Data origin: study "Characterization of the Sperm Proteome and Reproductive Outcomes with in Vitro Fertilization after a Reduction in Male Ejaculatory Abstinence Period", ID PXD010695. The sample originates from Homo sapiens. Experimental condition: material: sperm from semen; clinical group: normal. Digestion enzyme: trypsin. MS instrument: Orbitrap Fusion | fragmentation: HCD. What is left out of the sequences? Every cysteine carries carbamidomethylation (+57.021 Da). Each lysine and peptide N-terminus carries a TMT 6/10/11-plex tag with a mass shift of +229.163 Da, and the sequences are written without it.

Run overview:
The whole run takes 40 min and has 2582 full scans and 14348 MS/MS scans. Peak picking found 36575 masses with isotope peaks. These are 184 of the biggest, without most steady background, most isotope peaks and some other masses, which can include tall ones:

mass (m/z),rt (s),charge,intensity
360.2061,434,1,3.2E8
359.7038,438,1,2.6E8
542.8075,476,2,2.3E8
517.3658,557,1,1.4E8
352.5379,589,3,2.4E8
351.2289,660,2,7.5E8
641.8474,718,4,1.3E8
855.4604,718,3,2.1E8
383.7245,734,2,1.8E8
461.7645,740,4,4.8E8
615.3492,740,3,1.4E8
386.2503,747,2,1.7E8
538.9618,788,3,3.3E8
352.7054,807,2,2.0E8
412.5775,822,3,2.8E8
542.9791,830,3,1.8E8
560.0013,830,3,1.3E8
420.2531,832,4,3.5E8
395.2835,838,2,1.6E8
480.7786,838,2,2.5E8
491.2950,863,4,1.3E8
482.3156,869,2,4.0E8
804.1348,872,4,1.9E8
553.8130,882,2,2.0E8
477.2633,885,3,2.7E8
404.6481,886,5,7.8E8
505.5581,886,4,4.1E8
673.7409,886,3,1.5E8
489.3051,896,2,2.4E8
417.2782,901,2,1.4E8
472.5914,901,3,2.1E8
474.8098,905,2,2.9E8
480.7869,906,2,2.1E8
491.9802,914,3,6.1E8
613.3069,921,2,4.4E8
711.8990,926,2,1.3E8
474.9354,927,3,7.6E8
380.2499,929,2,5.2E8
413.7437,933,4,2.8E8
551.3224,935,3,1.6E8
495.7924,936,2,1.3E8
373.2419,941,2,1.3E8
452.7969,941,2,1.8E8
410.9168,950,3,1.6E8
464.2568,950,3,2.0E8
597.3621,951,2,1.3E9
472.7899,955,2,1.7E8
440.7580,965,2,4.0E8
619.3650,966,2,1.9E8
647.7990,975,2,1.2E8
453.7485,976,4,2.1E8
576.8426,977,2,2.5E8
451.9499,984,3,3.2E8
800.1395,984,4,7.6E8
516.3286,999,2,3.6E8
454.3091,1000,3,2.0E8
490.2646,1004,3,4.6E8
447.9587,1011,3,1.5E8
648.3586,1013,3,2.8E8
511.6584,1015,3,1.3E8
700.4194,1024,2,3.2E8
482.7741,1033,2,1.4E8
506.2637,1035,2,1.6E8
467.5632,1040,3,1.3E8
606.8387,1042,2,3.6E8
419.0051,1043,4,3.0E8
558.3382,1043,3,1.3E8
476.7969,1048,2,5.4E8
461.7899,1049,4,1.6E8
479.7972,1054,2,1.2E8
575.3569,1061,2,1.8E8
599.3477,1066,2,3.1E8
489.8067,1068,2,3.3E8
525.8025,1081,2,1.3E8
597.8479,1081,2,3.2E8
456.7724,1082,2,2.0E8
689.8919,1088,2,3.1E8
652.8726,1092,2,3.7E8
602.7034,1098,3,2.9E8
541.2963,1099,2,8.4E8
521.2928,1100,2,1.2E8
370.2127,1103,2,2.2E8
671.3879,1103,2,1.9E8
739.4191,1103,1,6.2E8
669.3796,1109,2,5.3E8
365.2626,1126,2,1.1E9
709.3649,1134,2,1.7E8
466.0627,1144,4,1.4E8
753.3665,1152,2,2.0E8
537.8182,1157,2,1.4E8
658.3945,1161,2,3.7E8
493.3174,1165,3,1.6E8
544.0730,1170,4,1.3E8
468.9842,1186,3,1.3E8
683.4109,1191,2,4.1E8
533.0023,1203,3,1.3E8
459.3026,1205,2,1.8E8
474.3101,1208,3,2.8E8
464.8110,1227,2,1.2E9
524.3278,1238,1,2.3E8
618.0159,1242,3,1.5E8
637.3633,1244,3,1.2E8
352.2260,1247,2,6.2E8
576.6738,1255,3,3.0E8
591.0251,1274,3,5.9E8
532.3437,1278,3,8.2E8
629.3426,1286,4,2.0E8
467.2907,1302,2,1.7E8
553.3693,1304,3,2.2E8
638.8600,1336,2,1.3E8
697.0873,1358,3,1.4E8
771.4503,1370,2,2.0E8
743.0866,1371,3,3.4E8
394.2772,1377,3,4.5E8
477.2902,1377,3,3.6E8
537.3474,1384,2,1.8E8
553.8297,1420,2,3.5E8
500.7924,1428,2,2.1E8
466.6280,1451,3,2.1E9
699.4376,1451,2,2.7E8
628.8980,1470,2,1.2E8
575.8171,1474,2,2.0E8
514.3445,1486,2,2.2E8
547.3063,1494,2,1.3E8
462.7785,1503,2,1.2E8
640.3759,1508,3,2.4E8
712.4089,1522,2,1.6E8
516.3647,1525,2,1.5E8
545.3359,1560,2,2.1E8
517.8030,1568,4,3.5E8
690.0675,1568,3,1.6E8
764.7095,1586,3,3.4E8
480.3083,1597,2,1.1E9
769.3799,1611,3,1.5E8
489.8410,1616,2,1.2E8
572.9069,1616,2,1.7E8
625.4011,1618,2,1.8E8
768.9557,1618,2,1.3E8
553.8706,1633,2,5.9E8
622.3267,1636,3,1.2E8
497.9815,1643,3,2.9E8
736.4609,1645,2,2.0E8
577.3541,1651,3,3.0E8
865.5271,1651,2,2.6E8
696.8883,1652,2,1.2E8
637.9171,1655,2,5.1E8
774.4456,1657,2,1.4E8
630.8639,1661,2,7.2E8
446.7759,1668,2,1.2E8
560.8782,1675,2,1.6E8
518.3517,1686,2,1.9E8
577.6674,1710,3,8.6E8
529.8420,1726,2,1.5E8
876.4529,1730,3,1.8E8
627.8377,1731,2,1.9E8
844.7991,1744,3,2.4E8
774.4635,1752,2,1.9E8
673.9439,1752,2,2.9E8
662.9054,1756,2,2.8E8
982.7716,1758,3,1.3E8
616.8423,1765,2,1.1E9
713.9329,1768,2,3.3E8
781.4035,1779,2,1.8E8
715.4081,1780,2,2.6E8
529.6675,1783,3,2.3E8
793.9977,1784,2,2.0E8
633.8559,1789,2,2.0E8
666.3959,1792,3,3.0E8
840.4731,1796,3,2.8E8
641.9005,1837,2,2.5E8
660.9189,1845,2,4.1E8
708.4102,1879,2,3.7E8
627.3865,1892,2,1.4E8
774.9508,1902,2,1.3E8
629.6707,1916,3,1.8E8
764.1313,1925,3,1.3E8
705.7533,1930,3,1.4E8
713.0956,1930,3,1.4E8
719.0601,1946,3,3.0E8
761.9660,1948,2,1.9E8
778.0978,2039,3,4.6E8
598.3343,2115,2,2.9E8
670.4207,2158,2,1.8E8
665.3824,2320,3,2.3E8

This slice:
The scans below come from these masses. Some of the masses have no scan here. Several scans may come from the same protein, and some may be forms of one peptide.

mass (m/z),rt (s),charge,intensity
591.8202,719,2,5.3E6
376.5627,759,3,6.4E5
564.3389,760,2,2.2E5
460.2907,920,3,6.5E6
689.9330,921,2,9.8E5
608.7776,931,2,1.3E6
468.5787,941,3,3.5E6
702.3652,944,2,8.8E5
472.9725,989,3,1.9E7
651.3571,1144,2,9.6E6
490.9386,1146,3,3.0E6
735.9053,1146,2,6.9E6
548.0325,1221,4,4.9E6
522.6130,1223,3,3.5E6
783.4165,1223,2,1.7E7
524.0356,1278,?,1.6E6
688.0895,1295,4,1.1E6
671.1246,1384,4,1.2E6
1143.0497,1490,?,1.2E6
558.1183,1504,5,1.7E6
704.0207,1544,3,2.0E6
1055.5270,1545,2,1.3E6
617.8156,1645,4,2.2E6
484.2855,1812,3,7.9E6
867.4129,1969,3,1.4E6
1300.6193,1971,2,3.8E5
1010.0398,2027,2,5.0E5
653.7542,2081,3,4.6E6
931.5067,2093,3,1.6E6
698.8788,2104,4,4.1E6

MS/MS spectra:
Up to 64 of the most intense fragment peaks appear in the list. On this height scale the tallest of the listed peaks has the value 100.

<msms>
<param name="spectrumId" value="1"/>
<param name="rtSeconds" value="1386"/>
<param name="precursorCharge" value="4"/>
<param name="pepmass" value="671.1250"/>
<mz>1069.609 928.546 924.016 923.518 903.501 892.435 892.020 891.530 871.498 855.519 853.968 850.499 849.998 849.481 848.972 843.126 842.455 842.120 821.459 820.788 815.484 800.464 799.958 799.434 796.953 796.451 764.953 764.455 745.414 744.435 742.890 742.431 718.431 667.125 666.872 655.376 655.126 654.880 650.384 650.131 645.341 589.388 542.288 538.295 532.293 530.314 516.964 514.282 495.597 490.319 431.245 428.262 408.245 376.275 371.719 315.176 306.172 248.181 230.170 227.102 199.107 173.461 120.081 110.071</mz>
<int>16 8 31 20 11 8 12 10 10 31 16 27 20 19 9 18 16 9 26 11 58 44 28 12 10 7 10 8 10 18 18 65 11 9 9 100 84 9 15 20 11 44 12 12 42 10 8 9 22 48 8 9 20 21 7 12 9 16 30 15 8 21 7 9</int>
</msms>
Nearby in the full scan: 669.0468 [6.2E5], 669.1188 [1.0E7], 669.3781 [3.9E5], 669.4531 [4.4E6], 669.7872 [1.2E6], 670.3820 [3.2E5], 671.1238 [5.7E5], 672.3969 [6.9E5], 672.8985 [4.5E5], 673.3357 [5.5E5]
Leading candidate: no peptide assigned

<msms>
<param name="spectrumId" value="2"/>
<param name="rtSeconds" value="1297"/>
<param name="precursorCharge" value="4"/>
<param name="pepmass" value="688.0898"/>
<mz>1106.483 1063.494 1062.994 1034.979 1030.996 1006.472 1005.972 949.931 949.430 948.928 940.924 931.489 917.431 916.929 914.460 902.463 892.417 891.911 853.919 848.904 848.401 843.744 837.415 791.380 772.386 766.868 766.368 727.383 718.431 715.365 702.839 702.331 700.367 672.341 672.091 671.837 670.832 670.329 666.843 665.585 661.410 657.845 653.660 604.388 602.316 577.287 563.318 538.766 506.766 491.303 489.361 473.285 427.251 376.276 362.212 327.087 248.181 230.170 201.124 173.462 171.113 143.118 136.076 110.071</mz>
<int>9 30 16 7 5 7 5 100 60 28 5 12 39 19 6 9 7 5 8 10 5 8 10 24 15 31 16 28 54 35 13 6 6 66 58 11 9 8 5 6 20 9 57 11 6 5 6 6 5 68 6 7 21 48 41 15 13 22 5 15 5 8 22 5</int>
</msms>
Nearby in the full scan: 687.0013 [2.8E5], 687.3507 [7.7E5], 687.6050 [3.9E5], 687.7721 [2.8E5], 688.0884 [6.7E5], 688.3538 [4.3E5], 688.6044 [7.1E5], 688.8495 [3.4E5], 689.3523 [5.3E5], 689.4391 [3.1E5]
Leading candidate: unassigned

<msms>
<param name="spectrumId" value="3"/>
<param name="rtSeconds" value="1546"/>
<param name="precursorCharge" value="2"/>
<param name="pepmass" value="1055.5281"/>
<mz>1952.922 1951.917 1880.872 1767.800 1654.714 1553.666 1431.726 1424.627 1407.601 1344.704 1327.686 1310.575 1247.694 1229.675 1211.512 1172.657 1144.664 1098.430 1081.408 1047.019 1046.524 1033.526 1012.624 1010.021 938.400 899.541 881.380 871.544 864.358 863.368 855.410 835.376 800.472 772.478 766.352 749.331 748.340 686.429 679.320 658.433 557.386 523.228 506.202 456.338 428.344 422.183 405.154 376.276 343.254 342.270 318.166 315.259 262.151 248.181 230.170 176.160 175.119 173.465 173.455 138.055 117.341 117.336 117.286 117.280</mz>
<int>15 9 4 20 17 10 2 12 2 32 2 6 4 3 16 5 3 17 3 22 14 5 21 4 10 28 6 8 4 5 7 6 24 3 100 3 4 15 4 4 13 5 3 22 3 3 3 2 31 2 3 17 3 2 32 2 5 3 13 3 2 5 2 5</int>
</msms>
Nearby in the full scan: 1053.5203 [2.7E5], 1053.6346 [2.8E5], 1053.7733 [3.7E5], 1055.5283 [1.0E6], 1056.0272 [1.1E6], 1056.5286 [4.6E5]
Leading candidate: ILTENVICGN[Deamidated]SGVTCSR (99%)
Source protein: Mucin-6 (MUC6, Q6W4X9)
Labelled peaks:
175.119	y1
230.170	tag ion
262.151	y2
315.259	a1
343.254	b1
405.154	y3-NH3
422.183	y3
428.344	a2
456.338	b2
506.202	y4-NH3
523.228	y4
557.386	b3
658.433	a4
679.320	y6
686.429	b4
748.340	y7-H2O
749.331	y7-NH3
766.352	y7
772.478	a5
800.472	b5
863.368	y8-H2O
864.358	y8-NH3
871.544	a6
881.380	y8
899.541	b6
938.400	y9
1012.624	b7
1046.524	prec-H2O(2+)
1047.019	prec-NH3(2+)
1081.408	y10-NH3
1098.430	y10
1144.664	a8
1172.657	b8
1211.512	y11
1229.675	b9
1310.575	y12
1327.686	b10-NH3
1344.704	b10
1407.601	y13-NH3
1424.627	y13
1431.726	b11
1553.666	y14
1654.714	y15
1767.800	y16

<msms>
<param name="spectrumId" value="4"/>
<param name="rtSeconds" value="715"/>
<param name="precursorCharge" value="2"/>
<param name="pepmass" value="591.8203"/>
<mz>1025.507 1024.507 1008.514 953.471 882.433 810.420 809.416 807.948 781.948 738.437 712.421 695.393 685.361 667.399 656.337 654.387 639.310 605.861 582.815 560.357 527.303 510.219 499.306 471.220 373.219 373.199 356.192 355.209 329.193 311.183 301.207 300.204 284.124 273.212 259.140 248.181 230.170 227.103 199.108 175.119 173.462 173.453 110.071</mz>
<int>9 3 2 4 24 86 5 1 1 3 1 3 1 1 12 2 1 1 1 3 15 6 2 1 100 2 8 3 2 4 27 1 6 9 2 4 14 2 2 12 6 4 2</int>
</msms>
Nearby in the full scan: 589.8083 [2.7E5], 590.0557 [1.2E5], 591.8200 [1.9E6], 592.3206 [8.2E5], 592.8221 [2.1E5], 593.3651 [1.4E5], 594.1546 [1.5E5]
Leading candidate: APEPADPTR (99%)
Source protein: Stabilizer of axonemal microtubules 3 (SAXO3, A0A1B0GTJ6)
Labelled peaks:
175.119	y1
199.108	internal-PT
227.103	internal-PE
230.170	tag ion
259.140	y2-NH3
273.212	a1
284.124	internal-PAD
301.207	b1
355.209	y3-H2O
356.192	y3-NH3
373.219	y3
471.220	y4-NH3
499.306	a3
510.219	internal-PEPAD
527.303	b3
582.815	prec-H2O(2+)
639.310	y6-NH3
656.337	y6
667.399	a5
695.393	b5
810.420	b6
882.433	y8
1008.514	b8

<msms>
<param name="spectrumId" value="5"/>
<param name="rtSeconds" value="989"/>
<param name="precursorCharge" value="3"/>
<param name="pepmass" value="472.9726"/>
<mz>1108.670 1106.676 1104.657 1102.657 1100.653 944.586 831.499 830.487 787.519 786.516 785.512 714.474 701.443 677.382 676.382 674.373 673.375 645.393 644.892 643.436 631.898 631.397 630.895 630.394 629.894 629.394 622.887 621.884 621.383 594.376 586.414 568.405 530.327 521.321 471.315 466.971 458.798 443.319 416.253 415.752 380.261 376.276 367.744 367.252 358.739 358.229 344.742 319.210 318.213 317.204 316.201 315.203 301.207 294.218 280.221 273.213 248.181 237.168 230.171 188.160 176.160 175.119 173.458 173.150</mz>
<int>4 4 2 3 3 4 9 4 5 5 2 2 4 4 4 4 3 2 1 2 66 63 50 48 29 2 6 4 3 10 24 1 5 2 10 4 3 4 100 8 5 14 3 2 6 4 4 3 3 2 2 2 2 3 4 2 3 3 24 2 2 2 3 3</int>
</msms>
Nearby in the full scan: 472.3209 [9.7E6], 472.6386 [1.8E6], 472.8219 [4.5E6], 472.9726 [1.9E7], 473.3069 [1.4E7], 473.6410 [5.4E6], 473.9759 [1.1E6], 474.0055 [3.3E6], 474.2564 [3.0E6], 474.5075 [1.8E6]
Leading candidate: KQAASPK (55%)
Source protein: Solute carrier family 26 member 6 (SLC26A6, Q9BXS9), if the peptide is right
Labelled peaks:
230.171	tag ion
237.168	y2(2+)
294.218	b1(2+)
316.201	y4(2+)
376.276	y1
415.752	y6(2+)
466.971	prec-H2O(3+)
521.321	b6(2+)
631.397	y4
786.516	b3
830.487	y6
944.586	b5

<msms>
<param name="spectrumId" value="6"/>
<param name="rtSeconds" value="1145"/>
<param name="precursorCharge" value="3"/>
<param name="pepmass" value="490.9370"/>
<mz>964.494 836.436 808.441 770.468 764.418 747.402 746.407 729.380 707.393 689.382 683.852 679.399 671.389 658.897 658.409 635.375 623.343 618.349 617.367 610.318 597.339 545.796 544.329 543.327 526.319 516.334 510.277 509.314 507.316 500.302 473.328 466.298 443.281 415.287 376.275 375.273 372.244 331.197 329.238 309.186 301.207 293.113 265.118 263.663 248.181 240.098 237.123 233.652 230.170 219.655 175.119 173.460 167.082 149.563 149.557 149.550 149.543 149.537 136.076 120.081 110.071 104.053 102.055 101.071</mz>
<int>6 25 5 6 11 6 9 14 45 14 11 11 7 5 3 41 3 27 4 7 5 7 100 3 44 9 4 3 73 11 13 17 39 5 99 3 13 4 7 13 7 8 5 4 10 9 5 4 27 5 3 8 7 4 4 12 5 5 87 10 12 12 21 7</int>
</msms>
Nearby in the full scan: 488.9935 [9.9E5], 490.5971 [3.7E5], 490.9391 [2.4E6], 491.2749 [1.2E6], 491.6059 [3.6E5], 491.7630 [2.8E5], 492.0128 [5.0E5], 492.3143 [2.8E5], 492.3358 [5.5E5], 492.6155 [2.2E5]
Leading candidate: AAATYEQMK (99%)
Source protein: Dehydrogenase/reductase SDR family member 11 (DHRS11, Q6UWP2)
Labelled peaks:
101.071	immonium Q
102.055	immonium E
104.053	immonium M
136.076	immonium Y
230.170	tag ion
237.123	internal-TY-CO
265.118	internal-TY
293.113	internal-YE
301.207	b1
372.244	b2
376.275	y1
415.287	a3
443.281	b3
507.316	y2
516.334	a4
526.319	b4-H2O
544.329	b4
617.367	y3-H2O
618.349	y3-NH3
635.375	y3
679.399	a5
689.382	b5-H2O
707.393	b5
746.407	y4-H2O
764.418	y4
808.441	a6
836.436	b6
964.494	b7

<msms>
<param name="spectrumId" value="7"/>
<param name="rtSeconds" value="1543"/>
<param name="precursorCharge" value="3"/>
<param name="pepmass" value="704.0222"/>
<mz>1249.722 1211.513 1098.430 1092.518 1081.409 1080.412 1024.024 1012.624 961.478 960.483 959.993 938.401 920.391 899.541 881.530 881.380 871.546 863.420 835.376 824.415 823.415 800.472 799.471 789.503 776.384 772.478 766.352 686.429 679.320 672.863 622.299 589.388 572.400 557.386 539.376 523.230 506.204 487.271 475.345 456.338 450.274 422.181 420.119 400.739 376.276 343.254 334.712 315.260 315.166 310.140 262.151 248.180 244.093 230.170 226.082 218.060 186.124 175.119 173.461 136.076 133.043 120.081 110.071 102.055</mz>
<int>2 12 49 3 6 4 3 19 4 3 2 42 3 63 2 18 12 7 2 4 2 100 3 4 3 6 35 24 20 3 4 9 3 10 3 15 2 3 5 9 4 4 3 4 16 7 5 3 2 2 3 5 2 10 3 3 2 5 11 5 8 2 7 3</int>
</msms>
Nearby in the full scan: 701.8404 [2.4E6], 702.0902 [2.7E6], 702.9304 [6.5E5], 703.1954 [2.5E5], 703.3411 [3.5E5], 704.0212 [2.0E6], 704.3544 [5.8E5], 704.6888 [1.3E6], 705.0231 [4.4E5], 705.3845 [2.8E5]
The same neutral mass as scan 3, at another charge and at about the same time. The peaks in common include that scan's y3, y4, y6, y7, y8, y9, y10 and y11.
Leading candidate: ILTENVICGN[Deamidated]SGVTCSR (99%)
Source protein: Mucin-6 (MUC6, Q6W4X9)
Labelled peaks:
102.055	immonium E
133.043	immonium C(cam)
175.119	y1
218.060	internal-CG
226.082	internal-EN-H2O
230.170	tag ion
244.093	internal-EN
262.151	y2
315.260	a1
343.254	b1
420.119	internal-CGN[Deamidated]S
422.181	y3
456.338	b2
506.204	y4-NH3
523.230	y4
539.376	b3-H2O
557.386	b3
622.299	y5
679.320	y6
686.429	b4
766.352	y7
772.478	a5
800.472	b5
871.546	a6
881.380	y8
881.530	b6-H2O
899.541	b6
920.391	y9-H2O
938.401	y9
1012.624	b7
1080.412	y10-H2O
1081.409	y10-NH3
1098.430	y10
1211.513	y11

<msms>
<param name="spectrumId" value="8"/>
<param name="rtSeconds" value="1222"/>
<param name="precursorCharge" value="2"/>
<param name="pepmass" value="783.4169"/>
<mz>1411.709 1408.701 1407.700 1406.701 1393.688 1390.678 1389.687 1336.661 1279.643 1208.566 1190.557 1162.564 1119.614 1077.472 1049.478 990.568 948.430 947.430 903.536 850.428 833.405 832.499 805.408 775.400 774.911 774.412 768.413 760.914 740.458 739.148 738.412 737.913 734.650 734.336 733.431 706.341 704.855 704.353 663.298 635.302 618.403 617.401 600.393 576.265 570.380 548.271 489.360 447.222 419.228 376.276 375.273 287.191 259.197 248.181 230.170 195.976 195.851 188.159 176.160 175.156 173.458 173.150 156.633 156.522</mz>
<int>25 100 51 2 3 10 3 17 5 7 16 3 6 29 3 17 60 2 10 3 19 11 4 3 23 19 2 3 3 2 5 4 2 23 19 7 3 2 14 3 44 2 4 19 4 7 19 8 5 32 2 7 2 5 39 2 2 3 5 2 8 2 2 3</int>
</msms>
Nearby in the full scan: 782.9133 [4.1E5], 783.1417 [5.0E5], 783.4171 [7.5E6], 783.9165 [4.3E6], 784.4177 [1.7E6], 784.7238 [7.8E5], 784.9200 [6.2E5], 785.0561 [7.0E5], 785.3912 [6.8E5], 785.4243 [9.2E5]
Leading candidate: GCESAVDELK (99%)
Source protein: Shootin-1 (SHTN1, A0MZ66)
Labelled peaks:
230.170	tag ion
259.197	a1
287.191	b1
376.276	y1
419.228	a2
447.222	b2
489.360	y2
548.271	a3
576.265	b3
600.393	y3-H2O
618.403	y3
635.302	a4
663.298	b4
706.341	a5
733.431	y4
734.336	b5
774.412	prec-H2O(2+)
774.911	prec-H2O(2+)+i
805.408	a6
832.499	y5
833.405	b6
903.536	y6
948.430	b7
990.568	y7
1049.478	a8
1077.472	b8
1119.614	y8
1162.564	a9
1190.557	b9
1279.643	y9

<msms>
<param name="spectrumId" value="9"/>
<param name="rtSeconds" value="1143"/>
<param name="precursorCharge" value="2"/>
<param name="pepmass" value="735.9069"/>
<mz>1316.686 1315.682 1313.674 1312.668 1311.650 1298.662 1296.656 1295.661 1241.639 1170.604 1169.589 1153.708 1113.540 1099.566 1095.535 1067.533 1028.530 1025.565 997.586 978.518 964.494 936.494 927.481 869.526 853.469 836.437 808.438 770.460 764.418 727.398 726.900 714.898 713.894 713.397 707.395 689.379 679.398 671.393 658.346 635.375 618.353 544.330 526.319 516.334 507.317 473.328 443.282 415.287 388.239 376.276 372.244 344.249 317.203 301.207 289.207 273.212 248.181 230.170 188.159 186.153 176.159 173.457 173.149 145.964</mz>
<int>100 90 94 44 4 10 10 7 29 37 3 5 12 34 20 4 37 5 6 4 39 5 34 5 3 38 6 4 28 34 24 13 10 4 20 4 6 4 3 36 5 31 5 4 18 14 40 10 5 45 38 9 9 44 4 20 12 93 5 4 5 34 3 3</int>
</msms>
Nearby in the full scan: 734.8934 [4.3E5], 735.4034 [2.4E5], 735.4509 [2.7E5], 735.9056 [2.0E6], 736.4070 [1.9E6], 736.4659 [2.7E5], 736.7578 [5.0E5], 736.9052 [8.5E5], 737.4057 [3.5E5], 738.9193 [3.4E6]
The same neutral mass as scan 6, in a different charge state and at about the same time. The peaks in common include that scan's b4, b5, b6, b7, y1, y2, y3 and y4.
Leading candidate: AAATYEQMK (99%)
Source protein: Dehydrogenase/reductase SDR family member 11 (DHRS11, Q6UWP2)
Labelled peaks:
230.170	tag ion
273.212	a1
301.207	b1
344.249	a2
372.244	b2
376.276	y1
415.287	a3
443.282	b3
507.317	y2
516.334	a4
526.319	b4-H2O
544.330	b4
618.353	y3-NH3
635.375	y3
679.398	a5
689.379	b5-H2O
707.395	b5
726.900	prec-H2O(2+)
727.398	prec-NH3(2+)
764.418	y4
808.438	a6
836.437	b6
927.481	y5
936.494	a7
964.494	b7
1028.530	y6
1067.533	a8
1095.535	b8
1099.566	y7
1170.604	y8
Probably mixed in: SPSVAVVQPK, 2+, precursor 735.46. Ions: y2 473.328, b5 671.393, b6 770.460, b7 869.526, b8 997.586, y9 1153.708

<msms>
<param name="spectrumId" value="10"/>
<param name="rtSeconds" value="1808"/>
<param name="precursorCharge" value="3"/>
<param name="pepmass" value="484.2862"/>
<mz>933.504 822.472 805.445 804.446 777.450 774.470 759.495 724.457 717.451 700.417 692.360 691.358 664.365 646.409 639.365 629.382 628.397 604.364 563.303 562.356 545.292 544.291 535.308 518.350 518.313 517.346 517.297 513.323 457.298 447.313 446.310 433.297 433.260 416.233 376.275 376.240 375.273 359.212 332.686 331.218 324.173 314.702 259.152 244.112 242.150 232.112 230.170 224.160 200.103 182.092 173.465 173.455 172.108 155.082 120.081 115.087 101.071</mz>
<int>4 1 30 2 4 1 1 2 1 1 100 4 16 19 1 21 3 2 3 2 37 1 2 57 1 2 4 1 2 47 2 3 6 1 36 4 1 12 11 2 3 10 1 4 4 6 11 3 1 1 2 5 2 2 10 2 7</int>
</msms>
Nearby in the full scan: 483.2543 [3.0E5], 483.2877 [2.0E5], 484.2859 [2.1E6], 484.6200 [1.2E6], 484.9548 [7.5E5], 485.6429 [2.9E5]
Leading candidate: EWFLQAAK (99%)
Source protein: Glucose-6-phosphate isomerase (GPI, P06744)
Labelled peaks:
101.071	immonium Q
120.081	immonium F
172.108	internal-QA-CO
200.103	internal-QA
224.160	y2(2+)
230.170	tag ion
242.150	internal-LQ
331.218	a1
359.212	b1
376.275	y1
447.313	y2
517.297	a2
518.350	y3
545.292	b2
628.397	y4-H2O
629.382	y4-NH3
646.409	y4
664.365	a3
692.360	b3
759.495	y5
777.450	a4
805.445	b4
933.504	b5

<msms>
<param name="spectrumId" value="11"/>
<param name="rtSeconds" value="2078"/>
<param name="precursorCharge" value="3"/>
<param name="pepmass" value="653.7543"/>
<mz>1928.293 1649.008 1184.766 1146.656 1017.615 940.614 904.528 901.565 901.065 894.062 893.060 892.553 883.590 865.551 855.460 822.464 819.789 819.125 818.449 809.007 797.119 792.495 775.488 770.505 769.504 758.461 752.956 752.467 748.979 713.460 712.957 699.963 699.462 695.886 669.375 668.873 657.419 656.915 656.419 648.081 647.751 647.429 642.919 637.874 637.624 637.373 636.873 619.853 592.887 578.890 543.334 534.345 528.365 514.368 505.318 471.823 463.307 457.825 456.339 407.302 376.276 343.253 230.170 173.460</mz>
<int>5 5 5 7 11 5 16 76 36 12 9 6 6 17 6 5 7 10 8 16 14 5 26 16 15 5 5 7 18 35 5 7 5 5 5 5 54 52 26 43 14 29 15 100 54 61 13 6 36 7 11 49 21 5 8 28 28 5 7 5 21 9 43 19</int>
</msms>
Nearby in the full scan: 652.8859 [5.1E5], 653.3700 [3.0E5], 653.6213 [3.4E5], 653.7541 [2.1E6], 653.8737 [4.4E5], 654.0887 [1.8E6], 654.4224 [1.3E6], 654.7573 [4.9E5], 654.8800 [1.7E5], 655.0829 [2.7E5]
Leading candidate: LLKELEQLASK (99%)
Source protein: Actin-related protein T2 (ACTRT2, Q8TDY3)
Labelled peaks:
230.170	tag ion
343.253	b1
376.276	y1
407.302	b3(2+)
456.339	b2
463.307	y2
471.823	b4(2+)
528.365	b5(2+)
534.345	y3
592.887	b6(2+)
647.429	y4
647.751	prec-H2O(3+)
648.081	prec-NH3(3+)
656.915	b7(2+)
657.419	b7(2+)+i
713.460	b8(2+)
748.979	b9(2+)
752.467	y9(2+)
758.461	y5-NH3
775.488	y5
792.495	b10(2+)
809.007	y10(2+)
904.528	y6
1017.615	y7
1146.656	y8
1184.766	b6

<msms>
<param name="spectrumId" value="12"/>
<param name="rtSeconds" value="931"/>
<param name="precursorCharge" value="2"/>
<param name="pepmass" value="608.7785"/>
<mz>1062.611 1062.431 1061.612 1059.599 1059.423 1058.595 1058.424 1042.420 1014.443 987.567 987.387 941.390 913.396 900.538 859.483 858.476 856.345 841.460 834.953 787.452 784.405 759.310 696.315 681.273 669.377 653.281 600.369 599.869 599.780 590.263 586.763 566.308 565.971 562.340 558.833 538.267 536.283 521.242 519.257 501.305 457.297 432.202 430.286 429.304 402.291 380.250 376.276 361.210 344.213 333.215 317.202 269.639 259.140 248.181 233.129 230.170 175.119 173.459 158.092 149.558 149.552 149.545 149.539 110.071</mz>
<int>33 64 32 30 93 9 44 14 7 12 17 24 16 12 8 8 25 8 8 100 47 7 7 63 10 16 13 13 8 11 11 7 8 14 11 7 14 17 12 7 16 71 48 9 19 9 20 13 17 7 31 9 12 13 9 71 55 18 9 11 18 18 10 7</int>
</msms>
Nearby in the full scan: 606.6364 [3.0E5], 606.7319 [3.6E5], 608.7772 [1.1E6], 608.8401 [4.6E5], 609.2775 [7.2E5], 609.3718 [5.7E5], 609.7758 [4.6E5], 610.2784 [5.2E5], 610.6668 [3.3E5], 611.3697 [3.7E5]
Leading candidate: MCCPYTR (99%)
Source protein: F-box only protein 4 (FBXO4, Q9UKT5)
Labelled peaks:
158.092	y1-NH3
175.119	y1
230.170	tag ion
259.140	y2-NH3
333.215	a1
361.210	b1
519.257	y4-NH3
521.242	b2
536.283	y4
653.281	a3
681.273	b3
696.315	y5
856.345	y6
913.396	a5
941.390	b5
Probably mixed in: NIPDDPCR, 2+, precursor 608.30. Ions: y3 432.202, b2 457.297, b4 669.377, y6 759.310, b5 784.405

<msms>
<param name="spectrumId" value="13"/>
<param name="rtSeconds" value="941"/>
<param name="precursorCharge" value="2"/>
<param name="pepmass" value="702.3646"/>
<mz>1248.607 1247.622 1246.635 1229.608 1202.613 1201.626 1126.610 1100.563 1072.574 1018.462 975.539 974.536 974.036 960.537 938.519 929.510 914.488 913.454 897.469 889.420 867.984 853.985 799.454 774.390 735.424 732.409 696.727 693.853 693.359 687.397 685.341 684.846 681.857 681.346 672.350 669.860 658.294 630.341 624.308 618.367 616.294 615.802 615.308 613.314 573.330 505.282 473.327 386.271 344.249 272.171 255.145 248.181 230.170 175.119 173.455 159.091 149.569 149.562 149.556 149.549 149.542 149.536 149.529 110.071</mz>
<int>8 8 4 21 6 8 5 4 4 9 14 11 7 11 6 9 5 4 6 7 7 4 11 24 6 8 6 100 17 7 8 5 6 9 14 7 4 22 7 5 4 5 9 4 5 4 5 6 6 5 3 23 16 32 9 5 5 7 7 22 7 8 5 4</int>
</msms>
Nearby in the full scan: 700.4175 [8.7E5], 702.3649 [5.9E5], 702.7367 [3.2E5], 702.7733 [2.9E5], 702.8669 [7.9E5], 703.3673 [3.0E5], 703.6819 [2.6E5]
Leading candidate: REDVNAWER (99%)
Source protein: Alpha-aminoadipic semialdehyde synthase, mitochondrial (AASS, Q9UDR5)
Labelled peaks:
159.091	immonium W
175.119	y1
230.170	tag ion
386.271	b1
613.314	b3-NH3
615.308	b8(2+)
630.341	b3
658.294	y5-NH3
693.359	prec-H2O(2+)
693.853	prec-NH3(2+)
774.390	y6
889.420	y7
897.469	b6-NH3
914.488	b6
1018.462	y8
1072.574	a7
1100.563	b7
1229.608	b8

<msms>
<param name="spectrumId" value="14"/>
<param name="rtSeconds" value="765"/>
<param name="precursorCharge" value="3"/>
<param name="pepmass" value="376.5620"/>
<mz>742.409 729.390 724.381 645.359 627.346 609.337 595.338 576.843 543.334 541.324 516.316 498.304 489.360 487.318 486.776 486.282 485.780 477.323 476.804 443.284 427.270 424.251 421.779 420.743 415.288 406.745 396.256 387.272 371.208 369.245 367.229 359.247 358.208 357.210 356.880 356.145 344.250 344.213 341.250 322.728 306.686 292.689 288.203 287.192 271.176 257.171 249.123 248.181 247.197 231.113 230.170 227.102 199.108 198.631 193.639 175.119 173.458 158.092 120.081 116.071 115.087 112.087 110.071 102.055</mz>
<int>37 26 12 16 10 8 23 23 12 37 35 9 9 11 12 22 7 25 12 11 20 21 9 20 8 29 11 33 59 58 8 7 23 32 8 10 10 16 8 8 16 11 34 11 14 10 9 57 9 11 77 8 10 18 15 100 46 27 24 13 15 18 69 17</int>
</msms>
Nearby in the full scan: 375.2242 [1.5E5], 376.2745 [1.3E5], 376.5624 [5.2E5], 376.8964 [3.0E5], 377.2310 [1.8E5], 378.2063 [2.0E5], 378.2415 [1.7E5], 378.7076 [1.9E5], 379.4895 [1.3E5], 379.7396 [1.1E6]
Leading candidate: RPEEVLR (99%)
Source protein: Actin-related protein T2 (ACTRT2, Q8TDY3)
Labelled peaks:
102.055	immonium E
112.087	immonium R-NH3
158.092	y1-NH3
175.119	y1
193.639	b1(2+)
230.170	tag ion
271.176	y2-NH3
288.203	y2
306.686	b3(2+)
356.145	internal-PEE
371.208	b4(2+)
387.272	y3
420.743	b5(2+)
498.304	y4-H2O
516.316	y4
595.338	b3-NH3
627.346	y5-H2O
645.359	y5
724.381	b4-NH3
742.409	y6

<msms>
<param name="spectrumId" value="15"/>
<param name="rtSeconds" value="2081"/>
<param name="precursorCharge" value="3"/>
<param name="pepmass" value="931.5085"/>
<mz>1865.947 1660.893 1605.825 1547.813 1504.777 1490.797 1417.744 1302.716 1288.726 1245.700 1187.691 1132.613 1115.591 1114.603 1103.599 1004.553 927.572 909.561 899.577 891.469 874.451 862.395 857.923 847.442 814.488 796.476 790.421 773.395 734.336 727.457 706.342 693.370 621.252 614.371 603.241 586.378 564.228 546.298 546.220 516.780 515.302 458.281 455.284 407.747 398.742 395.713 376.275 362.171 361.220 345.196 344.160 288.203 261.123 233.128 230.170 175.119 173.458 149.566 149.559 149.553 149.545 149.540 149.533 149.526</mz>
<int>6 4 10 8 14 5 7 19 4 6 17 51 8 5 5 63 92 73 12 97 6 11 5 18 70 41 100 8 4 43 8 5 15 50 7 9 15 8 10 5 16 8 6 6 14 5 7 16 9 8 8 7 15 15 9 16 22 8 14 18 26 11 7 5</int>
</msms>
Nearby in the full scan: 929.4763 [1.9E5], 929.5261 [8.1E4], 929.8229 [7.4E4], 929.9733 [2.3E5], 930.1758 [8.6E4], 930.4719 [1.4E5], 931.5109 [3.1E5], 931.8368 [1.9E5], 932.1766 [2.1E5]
Leading candidate: DIGVISLPYTSN[Deamidated]GLQITPFGQSVR (99%)
Source protein: Mucin-6 (MUC6, Q6W4X9)
Labelled peaks:
175.119	y1
230.170	tag ion
233.128	internal-PY-CO
261.123	internal-PY
344.160	internal-PYT-H2O
345.196	b1
361.220	y3
362.171	internal-PYT
395.713	y7(2+)
458.281	b2
515.302	b3
546.298	y5
564.228	internal-PYTSN[Deamidated]
586.378	a4
614.371	b4
621.252	internal-PYTSN[Deamidated]G
693.370	y6
727.457	b5
773.395	y7-NH3
790.421	y7
796.476	b6-H2O
814.488	b6
891.469	y8
899.577	a7
909.561	b7-H2O
927.572	b7
1004.553	y9
1114.603	y10-H2O
1115.591	y10-NH3
1132.613	y10
1187.691	b9
1245.700	y11
1288.726	b10
1302.716	y12
1417.744	y13
1490.797	b12
1504.777	y14
1547.813	b13
1605.825	y15
1660.893	b14
1865.947	y17

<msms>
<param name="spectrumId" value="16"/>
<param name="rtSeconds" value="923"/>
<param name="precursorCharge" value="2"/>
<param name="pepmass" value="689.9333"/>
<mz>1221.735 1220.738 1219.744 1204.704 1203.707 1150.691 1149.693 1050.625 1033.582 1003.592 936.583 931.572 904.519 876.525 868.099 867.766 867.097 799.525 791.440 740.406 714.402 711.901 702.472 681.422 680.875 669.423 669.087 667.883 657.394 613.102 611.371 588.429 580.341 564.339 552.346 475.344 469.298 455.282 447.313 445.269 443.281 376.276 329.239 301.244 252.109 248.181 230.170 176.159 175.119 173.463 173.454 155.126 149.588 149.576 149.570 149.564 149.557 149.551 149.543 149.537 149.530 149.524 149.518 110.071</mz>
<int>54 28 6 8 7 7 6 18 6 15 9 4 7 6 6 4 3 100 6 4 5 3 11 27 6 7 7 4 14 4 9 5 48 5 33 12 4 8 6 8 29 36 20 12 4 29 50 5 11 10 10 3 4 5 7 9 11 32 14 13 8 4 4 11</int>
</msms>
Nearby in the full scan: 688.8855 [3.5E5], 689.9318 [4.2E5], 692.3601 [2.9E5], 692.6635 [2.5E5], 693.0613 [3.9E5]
Leading candidate: VNHPNIVK (99%)
Source protein: Mitogen-activated protein kinase kinase kinase 7 (MAP3K7, O43318)
Labelled peaks:
110.071	immonium H
230.170	tag ion
252.109	internal-NH
301.244	a1
329.239	b1
376.276	y1
443.281	b2
475.344	y2
552.346	a3
580.341	b3
588.429	y3
681.422	prec-NH3(2+)
702.472	y4
791.440	b5
799.525	y5
876.525	a6
904.519	b6
936.583	y6
1003.592	b7
1050.625	y7

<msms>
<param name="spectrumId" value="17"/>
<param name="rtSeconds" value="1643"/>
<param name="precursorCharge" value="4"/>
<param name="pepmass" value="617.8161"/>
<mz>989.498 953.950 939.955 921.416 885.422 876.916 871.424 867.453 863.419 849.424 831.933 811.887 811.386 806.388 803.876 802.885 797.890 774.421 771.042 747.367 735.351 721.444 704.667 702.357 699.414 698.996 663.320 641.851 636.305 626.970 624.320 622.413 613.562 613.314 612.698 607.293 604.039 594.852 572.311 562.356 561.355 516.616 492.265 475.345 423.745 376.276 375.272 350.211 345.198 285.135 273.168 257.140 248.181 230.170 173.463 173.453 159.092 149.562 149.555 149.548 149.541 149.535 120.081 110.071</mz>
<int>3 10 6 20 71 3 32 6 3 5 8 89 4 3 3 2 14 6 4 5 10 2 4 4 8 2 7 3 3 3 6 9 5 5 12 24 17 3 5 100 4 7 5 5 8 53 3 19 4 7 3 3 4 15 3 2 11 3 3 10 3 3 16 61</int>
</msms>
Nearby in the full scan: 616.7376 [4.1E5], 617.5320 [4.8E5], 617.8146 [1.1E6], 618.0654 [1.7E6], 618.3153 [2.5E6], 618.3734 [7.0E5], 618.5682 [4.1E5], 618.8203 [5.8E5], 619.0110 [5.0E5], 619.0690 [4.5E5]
Leading candidate: DFDQADTFRPAEFHWK (99%)
Source protein: Calsyntenin-2 (CLSTN2, Q9H4D0)
Labelled peaks:
110.071	immonium H
120.081	immonium F
159.092	immonium W
230.170	tag ion
257.140	internal-FH-CO
273.168	y2-NH3(2+)
285.135	internal-FH
345.198	b1
350.211	y3(2+)
376.276	y1
423.745	y4(2+)
492.265	b2
516.616	y10(3+)
562.356	y2
572.311	y7(2+)
607.293	b3
613.314	prec-H2O(4+)
613.562	prec-NH3(4+)
636.305	b14(3+)
641.851	y8-NH3(2+)
663.320	b9(2+)
699.414	y3
735.351	b4
747.367	b11(2+)
774.421	y10(2+)
802.885	b12-H2O(2+)
806.388	b5
811.887	b12(2+)
831.933	y11(2+)
867.453	y12(2+)
885.422	b13(2+)
921.416	b6
953.950	b14(2+)

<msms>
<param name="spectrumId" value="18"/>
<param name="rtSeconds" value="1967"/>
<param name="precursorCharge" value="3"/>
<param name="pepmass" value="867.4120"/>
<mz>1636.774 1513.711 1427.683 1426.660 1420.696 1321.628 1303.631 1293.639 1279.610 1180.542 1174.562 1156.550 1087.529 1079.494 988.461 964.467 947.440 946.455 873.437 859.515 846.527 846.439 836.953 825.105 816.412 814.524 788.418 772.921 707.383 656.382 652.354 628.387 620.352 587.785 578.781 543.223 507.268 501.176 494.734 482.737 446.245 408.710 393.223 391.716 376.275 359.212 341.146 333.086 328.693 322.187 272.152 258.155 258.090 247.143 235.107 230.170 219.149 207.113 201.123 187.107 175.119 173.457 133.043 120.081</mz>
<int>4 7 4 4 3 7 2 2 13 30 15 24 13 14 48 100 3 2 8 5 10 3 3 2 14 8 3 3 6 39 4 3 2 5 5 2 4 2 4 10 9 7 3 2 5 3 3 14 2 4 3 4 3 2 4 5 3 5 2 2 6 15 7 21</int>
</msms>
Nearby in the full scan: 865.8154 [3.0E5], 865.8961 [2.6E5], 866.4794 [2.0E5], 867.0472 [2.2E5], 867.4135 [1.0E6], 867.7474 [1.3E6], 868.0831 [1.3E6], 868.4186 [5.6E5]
Leading candidate: ESPLCGDVSFVTDPCSLNAFR (99%)
Source protein: Mucin-6 (MUC6, Q6W4X9)
Labelled peaks:
120.081	immonium F
133.043	immonium C(cam)
175.119	y1
187.107	internal-VS
201.123	internal-VT
207.113	internal-SF-CO
219.149	internal-FV-CO
230.170	tag ion
235.107	internal-SF
247.143	internal-FV
258.090	internal-PC
322.187	y2
333.086	internal-CGD
359.212	b1
393.223	y3
446.245	b2
482.737	y8(2+)
507.268	y4
543.223	internal-PLCGD
620.352	y5
628.387	a4
656.382	b4
707.383	y6
788.418	a5
816.412	b5
873.437	b6
946.455	y8-H2O
947.440	y8-NH3
964.467	y8
988.461	b7
1079.494	y9
1087.529	b8
1156.550	b9-H2O
1174.562	b9
1180.542	y10
1279.610	y11
1293.639	a10
1303.631	b10-H2O
1321.628	b10
1420.696	b11
1513.711	y13
1636.774	b13

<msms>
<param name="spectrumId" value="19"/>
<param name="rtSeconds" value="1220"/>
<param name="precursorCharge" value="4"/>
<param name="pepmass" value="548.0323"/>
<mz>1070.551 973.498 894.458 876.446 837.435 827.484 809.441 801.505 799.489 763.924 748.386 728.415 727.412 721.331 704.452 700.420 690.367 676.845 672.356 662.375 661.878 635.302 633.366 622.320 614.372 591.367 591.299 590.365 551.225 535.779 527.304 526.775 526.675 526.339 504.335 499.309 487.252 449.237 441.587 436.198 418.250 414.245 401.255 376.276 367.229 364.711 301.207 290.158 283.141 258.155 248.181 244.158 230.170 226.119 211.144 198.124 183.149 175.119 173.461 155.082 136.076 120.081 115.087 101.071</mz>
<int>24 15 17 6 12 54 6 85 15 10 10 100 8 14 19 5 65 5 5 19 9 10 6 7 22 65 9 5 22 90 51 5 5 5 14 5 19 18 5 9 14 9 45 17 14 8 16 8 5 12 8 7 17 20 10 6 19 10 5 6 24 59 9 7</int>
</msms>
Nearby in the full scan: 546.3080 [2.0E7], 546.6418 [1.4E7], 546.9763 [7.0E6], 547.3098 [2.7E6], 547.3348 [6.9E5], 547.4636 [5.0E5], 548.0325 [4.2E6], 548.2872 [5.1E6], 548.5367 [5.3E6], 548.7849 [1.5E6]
Leading candidate: APEYFGPQPPQLADHHR (99%)
Source protein: Stabilizer of axonemal microtubules 3 (SAXO3, A0A1B0GTJ6)
Labelled peaks:
101.071	immonium Q
120.081	immonium F
136.076	immonium Y
175.119	y1
230.170	tag ion
283.141	internal-GPQ
301.207	b1
449.237	y3
487.252	y8(2+)
499.309	a3
526.775	y9-H2O(2+)
527.304	b3
535.779	y9(2+)
591.299	y10-NH3(2+)
622.320	internal-PPQLAD
635.302	y5
662.375	a4
672.356	b4-H2O
676.845	y12(2+)
690.367	b4
748.386	y6
809.441	a5
837.435	b5
876.446	y7
894.458	b6
973.498	y8
1070.551	y9

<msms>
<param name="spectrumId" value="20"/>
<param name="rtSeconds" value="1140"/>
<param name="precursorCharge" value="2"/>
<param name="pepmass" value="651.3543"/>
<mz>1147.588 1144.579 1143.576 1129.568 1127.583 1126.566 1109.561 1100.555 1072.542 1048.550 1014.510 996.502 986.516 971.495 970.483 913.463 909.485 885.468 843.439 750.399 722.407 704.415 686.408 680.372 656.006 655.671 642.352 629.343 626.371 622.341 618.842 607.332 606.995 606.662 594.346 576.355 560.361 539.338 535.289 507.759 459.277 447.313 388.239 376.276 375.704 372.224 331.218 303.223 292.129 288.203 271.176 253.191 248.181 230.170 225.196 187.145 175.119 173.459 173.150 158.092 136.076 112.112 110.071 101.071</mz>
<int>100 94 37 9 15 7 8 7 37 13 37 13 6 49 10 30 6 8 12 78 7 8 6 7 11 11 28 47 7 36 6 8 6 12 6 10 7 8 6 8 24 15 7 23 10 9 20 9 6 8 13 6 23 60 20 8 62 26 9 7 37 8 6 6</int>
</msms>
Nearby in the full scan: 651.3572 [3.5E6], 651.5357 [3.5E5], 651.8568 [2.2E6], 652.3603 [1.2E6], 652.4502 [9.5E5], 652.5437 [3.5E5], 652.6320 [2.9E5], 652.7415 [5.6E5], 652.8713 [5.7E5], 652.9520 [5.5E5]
Leading candidate: TGAYQYTIR (99%)
Source protein: Nuclear pore membrane glycoprotein 210 (NUP210, Q8TEM1)
Labelled peaks:
101.071	immonium Q
136.076	immonium Y
158.092	y1-NH3
175.119	y1
230.170	tag ion
271.176	y2-NH3
288.203	y2
292.129	internal-YQ
303.223	a1
331.218	b1
372.224	y3-NH3
388.239	b2
459.277	b3
535.289	y4-NH3
594.346	a4
622.341	b4
642.352	prec-H2O(2+)
680.372	y5
722.407	a5
750.399	b5
843.439	y6
885.468	a6
913.463	b6
971.495	y8
986.516	a7
996.502	b7-H2O
1014.510	b7

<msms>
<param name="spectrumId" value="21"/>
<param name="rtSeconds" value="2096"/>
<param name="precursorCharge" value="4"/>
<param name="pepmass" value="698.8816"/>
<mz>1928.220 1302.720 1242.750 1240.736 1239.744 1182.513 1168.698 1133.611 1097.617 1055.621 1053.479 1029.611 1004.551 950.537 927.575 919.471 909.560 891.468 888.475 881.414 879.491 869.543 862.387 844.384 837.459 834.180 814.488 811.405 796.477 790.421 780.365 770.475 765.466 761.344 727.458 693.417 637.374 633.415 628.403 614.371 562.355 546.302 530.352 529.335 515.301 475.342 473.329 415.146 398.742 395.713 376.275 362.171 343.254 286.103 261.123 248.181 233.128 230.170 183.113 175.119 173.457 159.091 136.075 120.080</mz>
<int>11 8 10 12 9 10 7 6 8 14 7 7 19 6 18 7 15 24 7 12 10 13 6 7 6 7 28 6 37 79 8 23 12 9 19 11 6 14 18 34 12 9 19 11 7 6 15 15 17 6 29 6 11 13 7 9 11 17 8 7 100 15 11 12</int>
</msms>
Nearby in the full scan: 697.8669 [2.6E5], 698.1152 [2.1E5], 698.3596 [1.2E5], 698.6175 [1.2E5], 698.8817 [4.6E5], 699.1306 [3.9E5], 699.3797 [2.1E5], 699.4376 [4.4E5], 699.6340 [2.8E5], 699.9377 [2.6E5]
The same neutral mass as scan 15, in a different charge state and at about the same time. Shared peaks include scan 15's b7, y1, y5, y7, y7(2+), y8, y9 and y12.
Leading candidate: DIGVISLPYTSN[Deamidated]GLQITPFGQSVR (80%)
Source protein: Mucin-6 (MUC6, Q6W4X9), if the peptide is right
Labelled peaks:
120.080	immonium F
136.075	immonium Y
175.119	y1
230.170	tag ion
362.171	internal-PYT
395.713	y7(2+)
515.301	b3
546.302	y5
614.371	b4
727.458	b5
790.421	y7
796.477	b6-H2O
814.488	b6
891.468	y8
909.560	b7-H2O
927.575	b7
1004.551	y9
1302.720	y12

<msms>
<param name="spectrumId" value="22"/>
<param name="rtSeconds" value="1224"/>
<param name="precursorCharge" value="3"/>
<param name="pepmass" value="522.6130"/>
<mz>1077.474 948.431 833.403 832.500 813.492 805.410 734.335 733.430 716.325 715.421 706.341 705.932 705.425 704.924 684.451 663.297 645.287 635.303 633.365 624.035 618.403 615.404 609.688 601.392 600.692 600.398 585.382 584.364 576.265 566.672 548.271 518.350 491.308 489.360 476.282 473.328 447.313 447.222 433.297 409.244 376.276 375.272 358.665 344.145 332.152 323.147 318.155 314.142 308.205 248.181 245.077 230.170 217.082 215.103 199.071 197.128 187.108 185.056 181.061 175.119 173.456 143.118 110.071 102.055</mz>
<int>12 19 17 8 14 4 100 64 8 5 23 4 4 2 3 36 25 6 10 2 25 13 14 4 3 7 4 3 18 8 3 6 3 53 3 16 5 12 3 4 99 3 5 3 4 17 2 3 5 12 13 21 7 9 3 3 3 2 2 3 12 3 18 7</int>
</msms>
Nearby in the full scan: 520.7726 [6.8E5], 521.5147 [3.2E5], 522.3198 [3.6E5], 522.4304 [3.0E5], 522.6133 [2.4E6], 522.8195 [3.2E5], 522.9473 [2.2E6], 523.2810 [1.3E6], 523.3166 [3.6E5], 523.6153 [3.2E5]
Same neutral mass as scan 8, at another charge and at about the same time. Recurring here: that scan's b6, b7, b8, y1, y2, y3, y4 and y5.
Leading candidate: GCESAVDELK (99%)
Source protein: Shootin-1 (SHTN1, A0MZ66)
Labelled peaks:
102.055	immonium E
187.108	internal-VD-CO
199.071	internal-ES-H2O
215.103	internal-VD
217.082	internal-ES
230.170	tag ion
245.077	internal-DE
344.145	internal-VDE
376.276	y1
447.222	b2
489.360	y2
548.271	a3
576.265	b3
600.398	y3-H2O
618.403	y3
635.303	a4
645.287	b4-H2O
663.297	b4
706.341	a5
715.421	y4-H2O
716.325	b5-H2O
733.430	y4
734.335	b5
805.410	a6
832.500	y5
833.403	b6
948.431	b7
1077.474	b8

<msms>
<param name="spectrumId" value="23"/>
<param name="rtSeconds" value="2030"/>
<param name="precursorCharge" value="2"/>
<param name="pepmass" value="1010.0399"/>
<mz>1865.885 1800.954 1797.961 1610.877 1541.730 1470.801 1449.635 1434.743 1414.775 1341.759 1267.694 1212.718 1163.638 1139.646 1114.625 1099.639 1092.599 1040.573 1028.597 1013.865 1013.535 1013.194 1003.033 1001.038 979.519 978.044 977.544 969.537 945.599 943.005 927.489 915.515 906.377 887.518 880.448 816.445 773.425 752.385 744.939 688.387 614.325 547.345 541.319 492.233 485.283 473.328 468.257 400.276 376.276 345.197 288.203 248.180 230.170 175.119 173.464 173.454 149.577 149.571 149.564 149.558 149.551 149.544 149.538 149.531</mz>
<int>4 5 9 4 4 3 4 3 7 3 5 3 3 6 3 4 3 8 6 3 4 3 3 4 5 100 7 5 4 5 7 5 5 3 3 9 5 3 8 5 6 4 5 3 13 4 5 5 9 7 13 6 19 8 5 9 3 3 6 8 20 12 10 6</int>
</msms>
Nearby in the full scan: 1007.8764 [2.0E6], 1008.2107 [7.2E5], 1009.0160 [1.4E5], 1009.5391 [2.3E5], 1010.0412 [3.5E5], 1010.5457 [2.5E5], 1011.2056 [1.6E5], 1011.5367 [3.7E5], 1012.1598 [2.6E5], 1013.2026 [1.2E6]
Leading candidate: DM[Oxidation]LFQVLALEEPNVR (99%)
Source protein: Sepiapterin reductase (SPR, P35270)
Labelled peaks:
175.119	y1
230.170	tag ion
345.197	b1
468.257	y4-NH3
485.283	y4
492.233	b2
541.319	b3-CH4SO
614.325	y5
688.387	b4-CH4SO
752.385	b4
816.445	b5-CH4SO
880.448	b5
915.515	b6-CH4SO
927.489	y8
978.044	prec-CH4SO(2+)
979.519	b6
1001.038	prec-H2O(2+)
1028.597	b7-CH4SO
1040.573	y9
1092.599	b7
1099.639	b8-CH4SO
1139.646	y10
1163.638	b8
1212.718	b9-CH4SO
1267.694	y11
1341.759	b10-CH4SO
1414.775	y12
1470.801	b11-CH4SO

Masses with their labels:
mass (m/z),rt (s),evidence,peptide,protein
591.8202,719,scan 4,APEPADPTR,SAXO3
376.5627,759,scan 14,RPEEVLR,ACTRT2
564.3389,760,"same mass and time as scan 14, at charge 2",RPEEVLR,ACTRT2
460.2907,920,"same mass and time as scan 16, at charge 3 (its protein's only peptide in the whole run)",VNHPNIVK,MAP3K7 (rests on one peptide)
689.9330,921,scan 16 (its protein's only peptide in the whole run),VNHPNIVK,MAP3K7 (rests on one peptide)
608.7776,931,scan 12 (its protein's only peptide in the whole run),MCCPYTR,FBXO4 (rests on one peptide)
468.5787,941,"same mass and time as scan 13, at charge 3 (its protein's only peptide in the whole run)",REDVNAWER,AASS (rests on one peptide)
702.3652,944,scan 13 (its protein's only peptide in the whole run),REDVNAWER,AASS (rests on one peptide)
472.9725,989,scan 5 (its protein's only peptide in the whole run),KQAASPK (uncertain),"SLC26A6, if the peptide is right (rests on one peptide)"
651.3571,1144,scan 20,TGAYQYTIR,NUP210
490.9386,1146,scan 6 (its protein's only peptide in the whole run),AAATYEQMK,DHRS11 (rests on one peptide)
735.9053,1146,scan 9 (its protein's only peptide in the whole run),AAATYEQMK,DHRS11 (rests on one peptide)
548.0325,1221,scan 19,APEYFGPQPPQLADHHR,SAXO3
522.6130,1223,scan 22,GCESAVDELK,SHTN1
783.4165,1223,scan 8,GCESAVDELK,SHTN1
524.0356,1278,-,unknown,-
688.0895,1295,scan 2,unknown,-
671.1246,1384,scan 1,unknown,-
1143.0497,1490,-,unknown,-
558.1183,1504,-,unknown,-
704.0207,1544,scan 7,ILTENVICGN[Deamidated]SGVTCSR,MUC6
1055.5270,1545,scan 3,ILTENVICGN[Deamidated]SGVTCSR,MUC6
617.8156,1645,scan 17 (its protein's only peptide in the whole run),DFDQADTFRPAEFHWK,CLSTN2 (rests on one peptide)
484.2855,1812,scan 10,EWFLQAAK,GPI
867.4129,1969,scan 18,ESPLCGDVSFVTDPCSLNAFR,MUC6
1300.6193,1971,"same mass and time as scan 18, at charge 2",ESPLCGDVSFVTDPCSLNAFR,MUC6
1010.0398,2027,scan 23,DM[Oxidation]LFQVLALEEPNVR,SPR
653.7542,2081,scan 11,LLKELEQLASK,ACTRT2
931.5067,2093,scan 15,DIGVISLPYTSN[Deamidated]GLQITPFGQSVR,MUC6
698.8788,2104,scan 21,DIGVISLPYTSN[Deamidated]GLQITPFGQSVR (uncertain),"MUC6, if the peptide is right"

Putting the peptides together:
- Scans 3, 7, 15 and 18: 3 peptides of Mucin-6 (MUC6, Q6W4X9). These scans cover residues 117-140, 910-926 and 1033-1053 of its 2439 residues. Scan 21 may belong here too.
- Scans 4 and 19: 2 peptides of Stabilizer of axonemal microtubules 3 (SAXO3, A0A1B0GTJ6). These scans cover residues 96-104 and 147-163 of its 334 residues.
- Scans 11 and 14: 2 peptides of Actin-related protein T2 (ACTRT2, Q8TDY3). These scans cover residues 234-240 and 315-325 of its 377 residues.